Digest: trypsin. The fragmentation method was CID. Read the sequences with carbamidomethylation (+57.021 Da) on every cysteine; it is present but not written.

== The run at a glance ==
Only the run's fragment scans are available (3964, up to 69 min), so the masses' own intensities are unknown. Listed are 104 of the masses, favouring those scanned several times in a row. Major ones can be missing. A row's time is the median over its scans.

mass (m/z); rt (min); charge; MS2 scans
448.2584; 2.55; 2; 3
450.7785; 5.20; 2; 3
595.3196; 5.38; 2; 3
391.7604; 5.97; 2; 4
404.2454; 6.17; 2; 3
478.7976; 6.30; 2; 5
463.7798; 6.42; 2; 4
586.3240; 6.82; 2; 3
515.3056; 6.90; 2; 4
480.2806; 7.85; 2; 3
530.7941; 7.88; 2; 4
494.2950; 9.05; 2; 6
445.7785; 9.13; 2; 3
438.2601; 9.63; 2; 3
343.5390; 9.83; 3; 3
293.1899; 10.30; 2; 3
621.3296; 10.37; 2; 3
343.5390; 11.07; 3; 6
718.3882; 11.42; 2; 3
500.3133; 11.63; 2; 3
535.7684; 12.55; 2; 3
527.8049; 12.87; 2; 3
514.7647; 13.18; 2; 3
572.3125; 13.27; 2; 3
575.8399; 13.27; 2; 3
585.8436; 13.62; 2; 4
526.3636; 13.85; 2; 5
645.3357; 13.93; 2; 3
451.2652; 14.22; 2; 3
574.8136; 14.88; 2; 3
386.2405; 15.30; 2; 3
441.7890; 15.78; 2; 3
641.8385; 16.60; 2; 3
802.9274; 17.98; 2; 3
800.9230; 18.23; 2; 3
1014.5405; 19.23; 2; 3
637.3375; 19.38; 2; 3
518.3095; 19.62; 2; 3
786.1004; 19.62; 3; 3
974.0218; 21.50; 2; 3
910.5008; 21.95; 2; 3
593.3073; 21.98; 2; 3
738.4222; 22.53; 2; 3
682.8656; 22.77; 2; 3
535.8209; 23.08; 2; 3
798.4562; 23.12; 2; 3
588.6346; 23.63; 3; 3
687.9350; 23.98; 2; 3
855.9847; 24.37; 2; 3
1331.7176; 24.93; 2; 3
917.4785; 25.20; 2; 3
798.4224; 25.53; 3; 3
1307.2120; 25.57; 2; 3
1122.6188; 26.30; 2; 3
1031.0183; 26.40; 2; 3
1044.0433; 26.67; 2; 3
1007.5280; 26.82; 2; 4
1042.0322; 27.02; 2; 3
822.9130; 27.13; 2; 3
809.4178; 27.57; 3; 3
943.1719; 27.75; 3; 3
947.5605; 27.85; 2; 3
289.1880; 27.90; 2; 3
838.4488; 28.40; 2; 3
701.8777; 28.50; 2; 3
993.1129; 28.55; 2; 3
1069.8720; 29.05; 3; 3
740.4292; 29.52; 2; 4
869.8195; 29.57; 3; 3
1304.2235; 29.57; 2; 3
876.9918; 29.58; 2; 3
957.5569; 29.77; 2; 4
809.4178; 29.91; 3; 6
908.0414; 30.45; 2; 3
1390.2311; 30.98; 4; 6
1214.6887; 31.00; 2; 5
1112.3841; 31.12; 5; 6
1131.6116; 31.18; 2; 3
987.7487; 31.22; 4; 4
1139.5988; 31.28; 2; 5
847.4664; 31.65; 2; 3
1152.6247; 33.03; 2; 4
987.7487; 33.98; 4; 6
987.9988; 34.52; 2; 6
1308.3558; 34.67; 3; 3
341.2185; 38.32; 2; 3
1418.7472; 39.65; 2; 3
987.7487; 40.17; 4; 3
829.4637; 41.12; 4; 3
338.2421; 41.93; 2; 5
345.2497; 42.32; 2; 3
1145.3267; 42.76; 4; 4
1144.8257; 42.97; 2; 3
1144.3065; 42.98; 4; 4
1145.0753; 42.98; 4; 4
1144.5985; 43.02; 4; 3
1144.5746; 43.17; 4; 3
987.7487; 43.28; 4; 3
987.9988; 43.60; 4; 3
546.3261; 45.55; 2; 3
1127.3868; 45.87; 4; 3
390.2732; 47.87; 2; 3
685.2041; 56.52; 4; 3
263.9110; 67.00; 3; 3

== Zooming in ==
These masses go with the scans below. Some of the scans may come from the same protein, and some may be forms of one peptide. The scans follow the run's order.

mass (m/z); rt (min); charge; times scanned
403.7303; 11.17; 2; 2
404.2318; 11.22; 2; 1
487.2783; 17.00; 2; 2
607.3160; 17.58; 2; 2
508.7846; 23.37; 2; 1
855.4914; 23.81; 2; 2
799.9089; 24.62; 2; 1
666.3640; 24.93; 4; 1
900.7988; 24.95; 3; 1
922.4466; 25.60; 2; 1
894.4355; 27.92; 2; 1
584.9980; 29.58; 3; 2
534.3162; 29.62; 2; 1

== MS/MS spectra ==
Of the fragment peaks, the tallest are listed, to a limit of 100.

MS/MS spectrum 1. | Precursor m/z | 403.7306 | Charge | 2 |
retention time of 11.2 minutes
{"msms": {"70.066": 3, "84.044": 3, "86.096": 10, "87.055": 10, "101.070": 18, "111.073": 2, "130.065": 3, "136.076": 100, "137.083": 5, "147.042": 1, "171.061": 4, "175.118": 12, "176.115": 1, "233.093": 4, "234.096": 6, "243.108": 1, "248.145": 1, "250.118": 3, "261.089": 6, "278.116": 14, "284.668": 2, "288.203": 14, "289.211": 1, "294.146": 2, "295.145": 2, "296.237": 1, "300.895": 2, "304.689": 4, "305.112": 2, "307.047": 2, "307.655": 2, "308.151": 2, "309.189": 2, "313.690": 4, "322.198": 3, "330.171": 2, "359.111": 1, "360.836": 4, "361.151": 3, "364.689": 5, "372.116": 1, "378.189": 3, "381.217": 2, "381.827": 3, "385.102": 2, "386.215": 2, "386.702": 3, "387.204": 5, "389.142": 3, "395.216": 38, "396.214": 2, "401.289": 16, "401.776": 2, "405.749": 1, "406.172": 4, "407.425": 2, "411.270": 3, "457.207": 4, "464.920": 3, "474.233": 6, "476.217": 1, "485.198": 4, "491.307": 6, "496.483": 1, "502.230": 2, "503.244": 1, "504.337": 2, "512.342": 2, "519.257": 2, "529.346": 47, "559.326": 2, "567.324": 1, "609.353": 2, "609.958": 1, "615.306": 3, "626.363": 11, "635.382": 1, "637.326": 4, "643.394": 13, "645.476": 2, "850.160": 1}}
Peptide: no reliable match

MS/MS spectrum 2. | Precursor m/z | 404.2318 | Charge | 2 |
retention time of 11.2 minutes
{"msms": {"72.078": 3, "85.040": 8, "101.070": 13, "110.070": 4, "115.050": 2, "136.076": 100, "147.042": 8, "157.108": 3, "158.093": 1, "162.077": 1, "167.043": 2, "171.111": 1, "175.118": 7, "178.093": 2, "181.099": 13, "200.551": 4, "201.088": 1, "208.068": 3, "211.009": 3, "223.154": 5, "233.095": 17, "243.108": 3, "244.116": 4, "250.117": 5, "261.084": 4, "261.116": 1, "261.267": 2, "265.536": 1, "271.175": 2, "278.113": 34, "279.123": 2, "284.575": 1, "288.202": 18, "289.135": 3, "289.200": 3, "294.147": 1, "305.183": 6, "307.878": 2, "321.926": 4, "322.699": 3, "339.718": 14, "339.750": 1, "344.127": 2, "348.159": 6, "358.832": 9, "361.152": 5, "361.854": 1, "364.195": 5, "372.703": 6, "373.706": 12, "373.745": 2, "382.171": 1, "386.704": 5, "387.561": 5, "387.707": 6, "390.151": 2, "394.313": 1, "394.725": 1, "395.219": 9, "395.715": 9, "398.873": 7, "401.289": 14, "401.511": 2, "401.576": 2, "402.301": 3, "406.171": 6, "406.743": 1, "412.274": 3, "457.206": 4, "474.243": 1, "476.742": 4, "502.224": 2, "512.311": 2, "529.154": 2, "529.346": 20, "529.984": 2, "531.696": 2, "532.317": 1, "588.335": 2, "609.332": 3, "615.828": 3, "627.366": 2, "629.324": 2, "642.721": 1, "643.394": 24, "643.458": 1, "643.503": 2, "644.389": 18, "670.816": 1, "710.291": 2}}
Peptide: GGYGLALR picked at isotope +1 [likely]
Assignments: 115.050 b2; 136.076 Imm-Y; 157.108 y1-H2O; 158.093 y1-NH3; 175.118 y1; 250.117 a3; 271.175 y2-NH3; 278.113 b3; 288.202 y2; 394.725 precursor-H2O 2+; 395.219 precursor-NH3 2+; 529.346 y5

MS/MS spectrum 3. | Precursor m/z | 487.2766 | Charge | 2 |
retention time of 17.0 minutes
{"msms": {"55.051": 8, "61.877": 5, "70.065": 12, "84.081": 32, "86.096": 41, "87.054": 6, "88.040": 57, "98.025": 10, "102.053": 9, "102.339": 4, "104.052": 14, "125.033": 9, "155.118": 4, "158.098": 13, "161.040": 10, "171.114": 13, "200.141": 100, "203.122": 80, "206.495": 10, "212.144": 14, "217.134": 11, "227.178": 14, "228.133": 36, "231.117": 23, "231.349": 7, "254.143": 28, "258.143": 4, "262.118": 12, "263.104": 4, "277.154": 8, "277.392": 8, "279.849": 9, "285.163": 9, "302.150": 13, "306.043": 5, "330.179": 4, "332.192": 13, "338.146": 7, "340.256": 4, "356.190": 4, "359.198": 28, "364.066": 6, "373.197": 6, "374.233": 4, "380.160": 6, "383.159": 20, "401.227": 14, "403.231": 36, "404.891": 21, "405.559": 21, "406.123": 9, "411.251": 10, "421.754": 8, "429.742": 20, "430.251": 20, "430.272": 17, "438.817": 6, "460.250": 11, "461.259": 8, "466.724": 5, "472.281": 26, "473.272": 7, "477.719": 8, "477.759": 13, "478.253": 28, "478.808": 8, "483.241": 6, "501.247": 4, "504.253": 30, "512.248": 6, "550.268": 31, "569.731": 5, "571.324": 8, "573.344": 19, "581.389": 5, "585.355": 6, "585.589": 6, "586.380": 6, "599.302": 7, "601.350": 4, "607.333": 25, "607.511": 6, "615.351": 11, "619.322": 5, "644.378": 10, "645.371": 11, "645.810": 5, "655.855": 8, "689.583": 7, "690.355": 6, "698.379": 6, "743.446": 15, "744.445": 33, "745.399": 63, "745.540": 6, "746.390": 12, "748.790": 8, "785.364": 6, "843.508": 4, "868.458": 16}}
Peptide: MVVALTSPR [probable]
Assignments: 70.065 Imm-P; 86.096 Imm-L/I; 104.052 Imm-M; 203.122 a2; 231.117 b2; 330.179 b3; 359.198 y3; 401.227 b4; 421.754 y8 2+; 460.250 y4; 573.344 y5; 615.351 b6; 644.378 y6; 743.446 y7

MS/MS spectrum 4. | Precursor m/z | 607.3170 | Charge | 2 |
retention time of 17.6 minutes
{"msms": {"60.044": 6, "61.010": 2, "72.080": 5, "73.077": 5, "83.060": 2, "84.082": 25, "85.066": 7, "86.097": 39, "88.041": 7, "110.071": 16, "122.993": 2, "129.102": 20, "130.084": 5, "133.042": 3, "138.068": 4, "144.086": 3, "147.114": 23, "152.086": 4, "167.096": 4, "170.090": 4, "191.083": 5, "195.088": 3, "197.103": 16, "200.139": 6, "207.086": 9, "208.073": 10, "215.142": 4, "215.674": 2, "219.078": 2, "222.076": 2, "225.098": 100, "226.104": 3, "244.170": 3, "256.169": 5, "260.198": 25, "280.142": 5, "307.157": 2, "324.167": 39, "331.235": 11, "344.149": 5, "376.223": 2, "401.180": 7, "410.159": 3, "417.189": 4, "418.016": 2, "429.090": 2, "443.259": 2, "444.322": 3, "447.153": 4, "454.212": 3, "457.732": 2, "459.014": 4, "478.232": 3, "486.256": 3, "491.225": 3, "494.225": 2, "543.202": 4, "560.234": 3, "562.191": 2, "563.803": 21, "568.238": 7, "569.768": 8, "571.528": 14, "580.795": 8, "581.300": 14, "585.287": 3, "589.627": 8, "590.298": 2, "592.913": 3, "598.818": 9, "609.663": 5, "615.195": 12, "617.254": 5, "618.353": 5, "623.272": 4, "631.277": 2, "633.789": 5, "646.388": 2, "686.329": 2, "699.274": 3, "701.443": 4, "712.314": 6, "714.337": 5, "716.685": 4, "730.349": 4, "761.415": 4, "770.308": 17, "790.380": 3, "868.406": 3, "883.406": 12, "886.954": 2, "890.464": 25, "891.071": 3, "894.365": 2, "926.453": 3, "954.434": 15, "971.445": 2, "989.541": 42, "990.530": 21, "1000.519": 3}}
Peptide: SHVEDMALALK [confident]
Assignments: 60.044 a1; 72.080 Imm-V; 84.082 Imm-K-NH3; 86.097 Imm-L/I; 88.041 Imm-D; 110.071 Imm-H; 129.102 y1-H2O; 130.084 y1-NH3; 147.114 y1; 197.103 a2; 207.086 b2-H2O; 225.098 b2; 260.198 y2; 324.167 b3; 331.235 y3; 444.322 y4; 447.153 int. EDMA; 486.256 y9-H2O 2+; 563.803 y10 2+; 568.238 b5; 646.388 y6; 699.274 b6; 761.415 y7; 770.308 b7; 883.406 b8; 890.464 y8; 954.434 b9; 989.541 y9

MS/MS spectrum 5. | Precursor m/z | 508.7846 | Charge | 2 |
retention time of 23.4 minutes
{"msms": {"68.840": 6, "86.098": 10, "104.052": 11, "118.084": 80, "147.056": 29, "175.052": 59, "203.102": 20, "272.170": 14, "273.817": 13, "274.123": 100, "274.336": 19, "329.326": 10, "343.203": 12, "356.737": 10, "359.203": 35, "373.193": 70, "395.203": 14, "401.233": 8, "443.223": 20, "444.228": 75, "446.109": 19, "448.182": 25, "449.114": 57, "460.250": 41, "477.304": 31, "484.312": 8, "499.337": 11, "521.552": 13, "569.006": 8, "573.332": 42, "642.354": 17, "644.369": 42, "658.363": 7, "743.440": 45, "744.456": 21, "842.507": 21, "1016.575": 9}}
Relative to scan 3, this peptide measures about 43.02 Da heavier. Recurring here: scan 3's y3, y4, y5, y6 and y7. Moved by the same mass: scan 3's b3 to 373.193, b6 to 658.363.
Peptide: (carb)-MVVALTSPR [probable]
Assignments: 86.098 Imm-L/I; 104.052 Imm-M; 147.056 a1; 175.052 b1; 272.170 y2; 274.123 b2; 359.203 y3; 373.193 b3; 443.223 y4-NH3; 444.228 b4; 460.250 y4; 573.332 y5; 644.369 y6; 658.363 b6; 743.440 y7; 842.507 y8

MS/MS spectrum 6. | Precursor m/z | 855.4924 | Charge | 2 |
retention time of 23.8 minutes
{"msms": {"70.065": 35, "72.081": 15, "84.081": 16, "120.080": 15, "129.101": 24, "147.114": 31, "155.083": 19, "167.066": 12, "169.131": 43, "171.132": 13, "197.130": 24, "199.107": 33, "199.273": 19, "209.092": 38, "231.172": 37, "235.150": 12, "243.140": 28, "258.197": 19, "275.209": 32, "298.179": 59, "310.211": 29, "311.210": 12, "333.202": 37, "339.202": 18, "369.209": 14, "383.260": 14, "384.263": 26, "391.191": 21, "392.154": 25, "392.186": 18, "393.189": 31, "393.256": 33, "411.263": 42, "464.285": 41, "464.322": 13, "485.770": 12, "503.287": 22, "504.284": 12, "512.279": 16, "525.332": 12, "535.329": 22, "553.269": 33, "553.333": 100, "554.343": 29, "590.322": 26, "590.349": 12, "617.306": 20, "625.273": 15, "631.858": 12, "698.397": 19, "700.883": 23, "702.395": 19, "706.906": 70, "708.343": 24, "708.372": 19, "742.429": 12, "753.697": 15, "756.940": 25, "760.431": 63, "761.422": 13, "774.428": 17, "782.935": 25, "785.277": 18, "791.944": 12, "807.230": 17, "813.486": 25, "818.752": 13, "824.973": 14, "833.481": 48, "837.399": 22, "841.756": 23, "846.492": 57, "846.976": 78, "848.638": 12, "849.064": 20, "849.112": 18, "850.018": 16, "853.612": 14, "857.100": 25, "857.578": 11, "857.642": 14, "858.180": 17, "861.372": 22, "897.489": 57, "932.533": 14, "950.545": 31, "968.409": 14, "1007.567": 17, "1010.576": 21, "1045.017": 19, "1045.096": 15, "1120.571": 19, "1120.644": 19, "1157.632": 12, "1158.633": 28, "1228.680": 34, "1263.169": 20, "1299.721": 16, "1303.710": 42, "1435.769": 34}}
Peptide: TPVLAAFLHGISNNKK [confident]
Assignments: 70.065 Imm-P; 72.081 Imm-V; 84.081 Imm-K-NH3; 120.080 Imm-F; 129.101 y1-H2O; 147.114 y1; 197.130 int. PV; 199.107 b2; 275.209 y2; 298.179 b3; 310.211 int. PVL; 393.256 b4-H2O; 411.263 b4; 464.285 b5-H2O; 503.287 y4; 504.284 b10 2+; 535.329 b6-H2O; 553.333 b6; 590.322 y5; 698.397 y13-NH3 2+; 706.906 y13 2+; 742.429 y7-H2O; 760.431 y7; 813.486 b8; 846.492 precursor-H2O 2+; 846.976 precursor-NH3 2+; 897.489 y8; 932.533 b9-H2O; 950.545 b9; 1007.567 b10; 1010.576 y9; 1120.644 b11; 1157.632 y10; 1228.680 y11; 1299.721 y12; 1303.710 b13-H2O; 1435.769 b14

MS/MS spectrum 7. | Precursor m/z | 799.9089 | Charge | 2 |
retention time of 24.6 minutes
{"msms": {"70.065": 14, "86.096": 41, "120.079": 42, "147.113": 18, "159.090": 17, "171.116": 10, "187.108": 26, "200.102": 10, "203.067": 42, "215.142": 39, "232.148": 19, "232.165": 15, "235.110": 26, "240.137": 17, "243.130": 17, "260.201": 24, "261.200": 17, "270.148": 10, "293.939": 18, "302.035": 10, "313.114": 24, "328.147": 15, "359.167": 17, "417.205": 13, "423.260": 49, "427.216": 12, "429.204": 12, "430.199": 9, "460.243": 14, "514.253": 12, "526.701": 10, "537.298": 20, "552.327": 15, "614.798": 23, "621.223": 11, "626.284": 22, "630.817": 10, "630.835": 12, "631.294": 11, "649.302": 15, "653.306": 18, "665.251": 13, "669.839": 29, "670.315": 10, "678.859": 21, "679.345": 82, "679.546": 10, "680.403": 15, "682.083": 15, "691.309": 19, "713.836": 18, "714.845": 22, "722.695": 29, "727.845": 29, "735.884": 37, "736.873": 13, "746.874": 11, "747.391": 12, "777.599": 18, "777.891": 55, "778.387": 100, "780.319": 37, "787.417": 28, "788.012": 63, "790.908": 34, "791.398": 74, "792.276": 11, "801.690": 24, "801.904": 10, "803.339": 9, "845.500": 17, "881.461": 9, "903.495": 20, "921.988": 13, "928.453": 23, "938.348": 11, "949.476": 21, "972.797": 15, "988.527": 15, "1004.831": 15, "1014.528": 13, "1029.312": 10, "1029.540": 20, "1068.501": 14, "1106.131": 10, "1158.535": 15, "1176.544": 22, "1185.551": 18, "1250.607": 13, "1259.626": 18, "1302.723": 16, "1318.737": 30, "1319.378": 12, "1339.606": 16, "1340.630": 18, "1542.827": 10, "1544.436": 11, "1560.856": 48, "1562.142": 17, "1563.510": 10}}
Peptide: not identified

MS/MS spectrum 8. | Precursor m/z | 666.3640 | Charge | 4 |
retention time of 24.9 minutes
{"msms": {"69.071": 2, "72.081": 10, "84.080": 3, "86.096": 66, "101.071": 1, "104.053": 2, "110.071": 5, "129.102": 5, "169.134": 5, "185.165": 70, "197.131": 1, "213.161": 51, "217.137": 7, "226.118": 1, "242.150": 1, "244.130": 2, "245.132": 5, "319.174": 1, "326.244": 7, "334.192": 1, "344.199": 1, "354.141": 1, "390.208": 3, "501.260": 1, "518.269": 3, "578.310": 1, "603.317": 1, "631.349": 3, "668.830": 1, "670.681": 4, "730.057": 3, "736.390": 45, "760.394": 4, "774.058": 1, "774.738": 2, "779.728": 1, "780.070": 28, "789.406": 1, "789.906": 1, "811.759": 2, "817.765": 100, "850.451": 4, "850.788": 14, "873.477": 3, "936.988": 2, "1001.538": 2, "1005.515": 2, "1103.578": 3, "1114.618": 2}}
Peptide: IVLMPVHTDADIDKIQLEIQAGSR [confident]
Assignments: 72.081 Imm-V; 84.080 Imm-K-NH3; 86.096 Imm-L/I; 101.071 Imm-Q; 104.053 Imm-M; 110.071 Imm-H; 185.165 a2; 213.161 b2; 217.137 int. LM-CO; 242.150 int. IQ; 244.130 int. DK; 245.132 int. LM; 319.174 y3; 326.244 b3; 344.199 int. VLM; 354.141 int. HTD; 390.208 y4; 518.269 y5; 631.349 y6; 670.681 y18 3+; 760.394 y7; 779.728 y21 3+; 850.451 y23 3+; 873.477 y8; 936.988 y17 2+; 1001.538 y9; 1005.515 y18 2+; 1103.578 y20 2+; 1114.618 y10

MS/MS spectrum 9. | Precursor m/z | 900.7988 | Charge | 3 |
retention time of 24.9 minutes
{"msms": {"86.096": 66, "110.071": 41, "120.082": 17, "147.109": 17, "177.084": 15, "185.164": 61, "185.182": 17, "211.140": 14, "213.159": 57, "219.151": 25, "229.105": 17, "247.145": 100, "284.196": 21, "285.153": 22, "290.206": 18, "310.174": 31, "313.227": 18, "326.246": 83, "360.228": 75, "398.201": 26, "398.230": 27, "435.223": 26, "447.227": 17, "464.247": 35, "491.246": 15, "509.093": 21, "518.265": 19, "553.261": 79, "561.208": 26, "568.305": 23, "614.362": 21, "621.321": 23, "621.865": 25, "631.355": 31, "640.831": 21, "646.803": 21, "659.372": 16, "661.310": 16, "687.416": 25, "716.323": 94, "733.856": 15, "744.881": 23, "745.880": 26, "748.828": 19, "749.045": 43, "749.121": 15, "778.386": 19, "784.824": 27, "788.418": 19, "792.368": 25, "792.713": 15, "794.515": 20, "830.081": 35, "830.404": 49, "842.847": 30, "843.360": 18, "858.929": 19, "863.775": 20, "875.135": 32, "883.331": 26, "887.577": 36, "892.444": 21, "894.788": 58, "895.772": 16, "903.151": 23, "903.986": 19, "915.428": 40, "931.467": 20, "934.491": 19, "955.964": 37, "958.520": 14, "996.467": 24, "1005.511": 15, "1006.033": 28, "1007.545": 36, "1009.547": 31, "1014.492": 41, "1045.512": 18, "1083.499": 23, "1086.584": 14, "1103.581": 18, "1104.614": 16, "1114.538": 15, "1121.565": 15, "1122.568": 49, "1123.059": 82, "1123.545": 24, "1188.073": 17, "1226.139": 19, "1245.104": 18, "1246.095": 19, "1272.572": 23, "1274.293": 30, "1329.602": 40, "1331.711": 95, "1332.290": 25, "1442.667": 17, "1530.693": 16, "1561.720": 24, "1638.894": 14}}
Peptide: IVLMPVHTDADIDKIQLEIQAGSR with a potassium ion in place of a proton (+37.956 Da); the site is not settled [possible]
Assignments: 86.096 Imm-L/I; 110.071 Imm-H; 185.164 a2; 213.159 b2; 326.246 b3; 518.265 y5; 621.865 y11 2+; 631.355 y6; 830.081 y22 3+; 894.788 precursor-H2O 3+; 955.964 y17 2+; 1122.568 y20 2+; 1188.073 y21 2+; 1638.894 y15-H2O

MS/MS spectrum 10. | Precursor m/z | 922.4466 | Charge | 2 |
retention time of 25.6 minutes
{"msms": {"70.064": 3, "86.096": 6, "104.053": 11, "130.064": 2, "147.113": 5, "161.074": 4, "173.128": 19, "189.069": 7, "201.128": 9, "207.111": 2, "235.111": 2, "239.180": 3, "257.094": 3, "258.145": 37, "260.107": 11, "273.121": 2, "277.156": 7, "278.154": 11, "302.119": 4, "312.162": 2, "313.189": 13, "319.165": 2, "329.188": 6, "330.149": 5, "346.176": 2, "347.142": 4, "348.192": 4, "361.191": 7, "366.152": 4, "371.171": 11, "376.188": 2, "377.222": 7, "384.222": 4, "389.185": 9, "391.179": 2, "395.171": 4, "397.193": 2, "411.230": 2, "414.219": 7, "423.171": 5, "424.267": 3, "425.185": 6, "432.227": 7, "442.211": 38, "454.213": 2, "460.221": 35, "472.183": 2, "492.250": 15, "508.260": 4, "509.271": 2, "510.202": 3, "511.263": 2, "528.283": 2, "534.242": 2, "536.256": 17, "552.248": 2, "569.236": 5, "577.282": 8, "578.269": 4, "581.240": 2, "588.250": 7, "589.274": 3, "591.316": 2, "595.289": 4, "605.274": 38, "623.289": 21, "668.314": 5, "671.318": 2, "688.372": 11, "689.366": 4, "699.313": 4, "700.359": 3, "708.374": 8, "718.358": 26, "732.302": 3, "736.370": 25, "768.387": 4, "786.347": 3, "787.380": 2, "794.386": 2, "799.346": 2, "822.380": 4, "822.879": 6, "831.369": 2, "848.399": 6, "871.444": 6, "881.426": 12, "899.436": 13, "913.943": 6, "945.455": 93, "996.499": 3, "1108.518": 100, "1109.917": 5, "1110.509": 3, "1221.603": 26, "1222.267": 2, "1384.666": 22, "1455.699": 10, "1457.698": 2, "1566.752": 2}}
Peptide: SIGMAYIYPCPVDVMK [confident]
Assignments: 70.064 Imm-P; 86.096 Imm-L/I; 104.053 Imm-M; 147.113 y1; 161.074 int. GM-CO; 173.128 a2; 189.069 int. GM; 258.145 b3; 260.107 int. GMA; 277.156 int. YI; 278.154 y2; 348.192 int. AYI; 361.191 a4; 366.152 int. MAY; 371.171 b4-H2O; 377.222 y3; 389.185 b4; 423.171 int. GMAY; 432.227 a5; 442.211 b5-H2O; 454.213 int. PCPV; 460.221 b5; 492.250 y4; 534.242 int. IYPC; 569.236 int. PCPVD; 591.316 y5; 595.289 a6; 605.274 b6-H2O; 623.289 b6; 688.372 y6; 708.374 a7; 718.358 b7-H2O; 736.370 b7; 822.380 y14 2+; 822.879 y14 2+ M+1; 831.369 y7-NH3; 848.399 y7; 871.444 a8; 881.426 b8-H2O; 899.436 b8; 945.455 y8; 996.499 b9; 1108.518 y9; 1221.603 y10; 1384.666 y11; 1455.699 y12; 1566.752 b14

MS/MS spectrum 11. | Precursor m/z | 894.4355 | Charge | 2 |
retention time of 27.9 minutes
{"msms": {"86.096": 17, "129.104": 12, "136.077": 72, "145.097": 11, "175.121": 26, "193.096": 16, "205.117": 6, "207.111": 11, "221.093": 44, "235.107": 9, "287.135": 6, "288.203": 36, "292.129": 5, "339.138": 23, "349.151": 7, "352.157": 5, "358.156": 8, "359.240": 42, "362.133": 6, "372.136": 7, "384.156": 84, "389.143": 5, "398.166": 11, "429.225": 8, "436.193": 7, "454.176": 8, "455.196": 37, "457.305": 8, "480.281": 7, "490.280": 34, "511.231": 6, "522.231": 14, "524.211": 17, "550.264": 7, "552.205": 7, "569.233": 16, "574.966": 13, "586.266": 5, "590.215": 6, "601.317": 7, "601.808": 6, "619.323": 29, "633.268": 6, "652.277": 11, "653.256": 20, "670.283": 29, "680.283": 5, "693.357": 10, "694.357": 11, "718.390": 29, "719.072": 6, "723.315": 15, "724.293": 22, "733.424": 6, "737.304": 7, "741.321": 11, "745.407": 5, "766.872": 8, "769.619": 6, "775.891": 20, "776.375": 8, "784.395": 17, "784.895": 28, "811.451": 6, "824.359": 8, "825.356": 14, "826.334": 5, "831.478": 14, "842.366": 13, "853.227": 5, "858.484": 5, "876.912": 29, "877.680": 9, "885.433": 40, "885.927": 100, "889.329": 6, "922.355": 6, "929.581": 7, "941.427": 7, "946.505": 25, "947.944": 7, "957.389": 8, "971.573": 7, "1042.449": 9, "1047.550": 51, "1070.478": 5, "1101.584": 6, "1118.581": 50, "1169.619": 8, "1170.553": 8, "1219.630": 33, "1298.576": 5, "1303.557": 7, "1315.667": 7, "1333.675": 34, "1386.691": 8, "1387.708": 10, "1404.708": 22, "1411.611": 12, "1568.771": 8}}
Peptide: GYYANTATDIVEMALR [confident]
Assignments: 86.096 Imm-L/I; 136.077 Imm-Y; 175.121 y1; 193.096 a2; 207.111 int. YA-CO; 221.093 b2; 235.107 int. YA; 287.135 int. ANT; 288.203 y2; 349.151 int. YAN; 359.240 y3; 384.156 b3; 455.196 b4; 490.280 y4; 552.205 b5-NH3; 569.233 b5; 601.317 y5-H2O; 601.808 y11-NH3 2+; 619.323 y5; 652.277 b6-H2O; 653.256 b6-NH3; 670.283 b6; 694.357 y13-NH3 2+; 718.390 y6; 723.315 b7-H2O; 724.293 b7-NH3; 741.321 b7; 775.891 y14-NH3 2+; 784.395 y14 2+; 784.895 y14 2+ M+1; 824.359 b8-H2O; 825.356 b8-NH3; 831.478 y7; 842.366 b8; 885.433 precursor-H2O 2+; 885.927 precursor-NH3 2+; 946.505 y8; 957.389 b9; 1047.550 y9; 1070.478 b10; 1118.581 y10; 1219.630 y11; 1298.576 b12; 1315.667 y12-H2O; 1333.675 y12; 1386.691 y13-H2O; 1387.708 y13-NH3; 1404.708 y13; 1411.611 b13-H2O

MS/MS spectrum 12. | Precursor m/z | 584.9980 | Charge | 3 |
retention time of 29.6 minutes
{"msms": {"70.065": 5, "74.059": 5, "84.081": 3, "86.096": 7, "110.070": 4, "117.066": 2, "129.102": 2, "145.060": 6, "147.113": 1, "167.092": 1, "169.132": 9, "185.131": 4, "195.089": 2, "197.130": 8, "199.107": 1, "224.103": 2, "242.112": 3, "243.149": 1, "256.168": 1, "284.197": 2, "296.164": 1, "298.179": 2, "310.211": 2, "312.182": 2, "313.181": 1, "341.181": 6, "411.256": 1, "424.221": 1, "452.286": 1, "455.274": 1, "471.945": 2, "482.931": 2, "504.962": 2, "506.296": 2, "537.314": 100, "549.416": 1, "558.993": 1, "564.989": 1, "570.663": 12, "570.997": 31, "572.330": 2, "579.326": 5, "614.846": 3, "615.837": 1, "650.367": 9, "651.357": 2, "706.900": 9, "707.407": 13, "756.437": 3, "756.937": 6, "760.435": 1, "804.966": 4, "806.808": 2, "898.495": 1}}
Compared with scan 6, the neutral mass is about 43.00 Da heavier. Shared peaks include that scan's y1, y7 and y13 2+. Shifted by that mass: scan 6's b2 to 242.112, b3 to 341.181.
Peptide: (carb)-TPVLAAFLHGISNNKK [probable]
Assignments: 70.065 Imm-P; 74.059 y1 2+; 84.081 Imm-K-NH3; 86.096 Imm-L/I; 110.070 Imm-H; 117.066 a1; 129.102 y1-H2O; 145.060 b1; 147.113 y1; 224.103 b2-H2O; 242.112 b2; 256.168 int. LAA; 284.197 int. VLA; 310.211 int. PVL; 313.181 a3; 341.181 b3; 452.286 int. PVLAA; 579.326 y10 2+; 614.846 y11 2+; 650.367 y12 2+; 706.900 y13 2+; 707.407 y13 2+ M+1; 756.437 y14 2+; 760.435 y7; 804.966 y15 2+

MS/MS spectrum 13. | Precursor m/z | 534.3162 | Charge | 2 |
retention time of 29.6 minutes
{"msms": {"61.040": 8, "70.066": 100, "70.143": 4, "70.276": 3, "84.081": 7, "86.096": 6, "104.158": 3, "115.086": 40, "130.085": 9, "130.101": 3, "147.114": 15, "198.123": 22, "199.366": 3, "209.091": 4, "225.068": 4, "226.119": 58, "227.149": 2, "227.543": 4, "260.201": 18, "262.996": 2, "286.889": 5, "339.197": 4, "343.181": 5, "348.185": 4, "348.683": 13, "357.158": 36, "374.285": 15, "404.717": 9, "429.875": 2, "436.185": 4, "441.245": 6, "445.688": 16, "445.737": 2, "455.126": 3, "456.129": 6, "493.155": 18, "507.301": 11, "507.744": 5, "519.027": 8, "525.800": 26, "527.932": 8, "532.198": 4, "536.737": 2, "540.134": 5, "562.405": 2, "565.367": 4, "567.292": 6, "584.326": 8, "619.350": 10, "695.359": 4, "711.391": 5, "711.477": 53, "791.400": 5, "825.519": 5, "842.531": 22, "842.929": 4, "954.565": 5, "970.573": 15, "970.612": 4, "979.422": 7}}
Peptide: PQMPLQLIK [confident]
Assignments: 70.066 Imm-P; 84.081 Imm-K-NH3; 86.096 Imm-L/I; 130.085 y1-NH3; 147.114 y1; 198.123 a2; 209.091 b2-NH3; 226.119 b2; 260.201 y2; 357.158 b3; 525.800 precursor-NH3 2+; 567.292 b5; 695.359 b6; 711.477 y6; 791.400 b7-NH3; 842.531 y7; 970.573 y8

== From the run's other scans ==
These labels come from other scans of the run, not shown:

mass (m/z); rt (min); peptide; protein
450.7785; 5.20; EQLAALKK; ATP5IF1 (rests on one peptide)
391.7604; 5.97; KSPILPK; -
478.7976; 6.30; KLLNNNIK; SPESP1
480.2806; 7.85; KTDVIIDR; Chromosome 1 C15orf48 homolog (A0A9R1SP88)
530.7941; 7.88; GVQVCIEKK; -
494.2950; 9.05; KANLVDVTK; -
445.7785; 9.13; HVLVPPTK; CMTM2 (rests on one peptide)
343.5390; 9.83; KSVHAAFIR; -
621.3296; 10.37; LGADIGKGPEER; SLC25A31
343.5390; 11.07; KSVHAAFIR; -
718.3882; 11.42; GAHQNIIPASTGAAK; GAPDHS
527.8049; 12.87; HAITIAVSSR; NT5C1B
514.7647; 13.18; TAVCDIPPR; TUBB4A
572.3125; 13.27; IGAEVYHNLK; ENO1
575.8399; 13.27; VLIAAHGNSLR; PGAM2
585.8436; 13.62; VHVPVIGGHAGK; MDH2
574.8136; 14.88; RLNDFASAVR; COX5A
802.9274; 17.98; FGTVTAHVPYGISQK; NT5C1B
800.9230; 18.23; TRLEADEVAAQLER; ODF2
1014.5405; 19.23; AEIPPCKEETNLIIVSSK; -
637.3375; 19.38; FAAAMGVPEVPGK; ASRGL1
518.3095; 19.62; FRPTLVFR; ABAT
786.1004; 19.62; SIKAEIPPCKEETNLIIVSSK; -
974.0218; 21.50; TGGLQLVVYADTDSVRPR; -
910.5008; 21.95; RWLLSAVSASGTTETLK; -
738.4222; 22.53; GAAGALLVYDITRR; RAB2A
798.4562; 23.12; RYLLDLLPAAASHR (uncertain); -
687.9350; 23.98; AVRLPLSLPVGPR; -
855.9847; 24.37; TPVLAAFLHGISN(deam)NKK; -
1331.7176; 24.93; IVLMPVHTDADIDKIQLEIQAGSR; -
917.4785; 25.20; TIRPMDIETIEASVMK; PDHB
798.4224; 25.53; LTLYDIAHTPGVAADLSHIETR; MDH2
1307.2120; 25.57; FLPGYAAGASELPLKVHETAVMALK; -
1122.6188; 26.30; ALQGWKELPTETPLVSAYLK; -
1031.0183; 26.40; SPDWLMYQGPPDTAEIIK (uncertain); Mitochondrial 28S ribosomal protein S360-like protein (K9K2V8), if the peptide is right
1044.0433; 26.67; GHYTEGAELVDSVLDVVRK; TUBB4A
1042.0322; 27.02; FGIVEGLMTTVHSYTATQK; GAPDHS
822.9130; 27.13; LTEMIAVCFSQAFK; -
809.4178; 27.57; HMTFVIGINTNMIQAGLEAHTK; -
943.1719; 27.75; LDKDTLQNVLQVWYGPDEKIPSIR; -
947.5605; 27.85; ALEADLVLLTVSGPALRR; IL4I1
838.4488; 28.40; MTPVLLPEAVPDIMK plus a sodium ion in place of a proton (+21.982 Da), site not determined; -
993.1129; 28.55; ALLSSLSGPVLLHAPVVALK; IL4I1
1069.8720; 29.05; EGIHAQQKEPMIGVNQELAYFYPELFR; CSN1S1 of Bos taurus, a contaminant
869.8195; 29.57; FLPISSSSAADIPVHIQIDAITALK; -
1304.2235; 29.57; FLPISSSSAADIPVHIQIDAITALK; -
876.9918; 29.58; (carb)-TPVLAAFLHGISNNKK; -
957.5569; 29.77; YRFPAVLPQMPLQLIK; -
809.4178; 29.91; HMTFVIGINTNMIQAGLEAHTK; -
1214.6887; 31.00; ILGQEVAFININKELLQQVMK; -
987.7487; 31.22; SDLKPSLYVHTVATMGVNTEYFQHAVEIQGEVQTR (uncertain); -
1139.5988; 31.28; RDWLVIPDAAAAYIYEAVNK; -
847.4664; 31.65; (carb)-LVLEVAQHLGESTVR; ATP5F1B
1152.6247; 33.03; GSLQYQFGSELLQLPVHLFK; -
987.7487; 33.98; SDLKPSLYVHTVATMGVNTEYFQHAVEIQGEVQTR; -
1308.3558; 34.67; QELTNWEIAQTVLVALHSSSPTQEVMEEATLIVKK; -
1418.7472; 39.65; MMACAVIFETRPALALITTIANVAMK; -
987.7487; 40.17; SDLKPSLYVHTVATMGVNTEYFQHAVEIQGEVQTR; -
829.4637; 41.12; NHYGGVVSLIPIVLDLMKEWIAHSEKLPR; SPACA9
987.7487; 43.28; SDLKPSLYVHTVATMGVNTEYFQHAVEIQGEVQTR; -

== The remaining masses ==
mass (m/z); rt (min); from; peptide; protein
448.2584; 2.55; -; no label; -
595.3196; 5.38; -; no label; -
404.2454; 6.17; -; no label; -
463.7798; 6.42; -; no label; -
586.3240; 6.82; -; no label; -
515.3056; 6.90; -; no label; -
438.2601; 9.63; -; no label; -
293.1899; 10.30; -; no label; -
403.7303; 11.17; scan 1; no label; -
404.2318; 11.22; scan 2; GGYGLALR picked at isotope +1 (uncertain); -
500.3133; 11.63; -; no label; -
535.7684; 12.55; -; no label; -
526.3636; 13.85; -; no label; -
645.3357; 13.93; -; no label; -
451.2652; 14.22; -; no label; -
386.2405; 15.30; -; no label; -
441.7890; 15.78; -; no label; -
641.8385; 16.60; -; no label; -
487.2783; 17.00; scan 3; MVVALTSPR; -
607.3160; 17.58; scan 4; SHVEDMALALK; -
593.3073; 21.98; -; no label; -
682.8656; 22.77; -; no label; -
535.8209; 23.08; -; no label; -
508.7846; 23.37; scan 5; (carb)-MVVALTSPR; -
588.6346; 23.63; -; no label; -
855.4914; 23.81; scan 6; TPVLAAFLHGISNNKK; -
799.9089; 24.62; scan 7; no label; -
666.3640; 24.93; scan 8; IVLMPVHTDADIDKIQLEIQAGSR; -
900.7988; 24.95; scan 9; IVLMPVHTDADIDKIQLEIQAGSR + a potassium ion in place of a proton (+37.956 Da) (site open) (only a guess); -
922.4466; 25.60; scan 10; SIGMAYIYPCPVDVMK; -
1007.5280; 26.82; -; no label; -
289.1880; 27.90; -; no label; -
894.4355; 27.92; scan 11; GYYANTATDIVEMALR; -
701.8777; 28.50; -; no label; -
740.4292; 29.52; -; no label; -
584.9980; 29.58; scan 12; (carb)-TPVLAAFLHGISNNKK; -
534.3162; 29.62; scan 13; PQMPLQLIK; -
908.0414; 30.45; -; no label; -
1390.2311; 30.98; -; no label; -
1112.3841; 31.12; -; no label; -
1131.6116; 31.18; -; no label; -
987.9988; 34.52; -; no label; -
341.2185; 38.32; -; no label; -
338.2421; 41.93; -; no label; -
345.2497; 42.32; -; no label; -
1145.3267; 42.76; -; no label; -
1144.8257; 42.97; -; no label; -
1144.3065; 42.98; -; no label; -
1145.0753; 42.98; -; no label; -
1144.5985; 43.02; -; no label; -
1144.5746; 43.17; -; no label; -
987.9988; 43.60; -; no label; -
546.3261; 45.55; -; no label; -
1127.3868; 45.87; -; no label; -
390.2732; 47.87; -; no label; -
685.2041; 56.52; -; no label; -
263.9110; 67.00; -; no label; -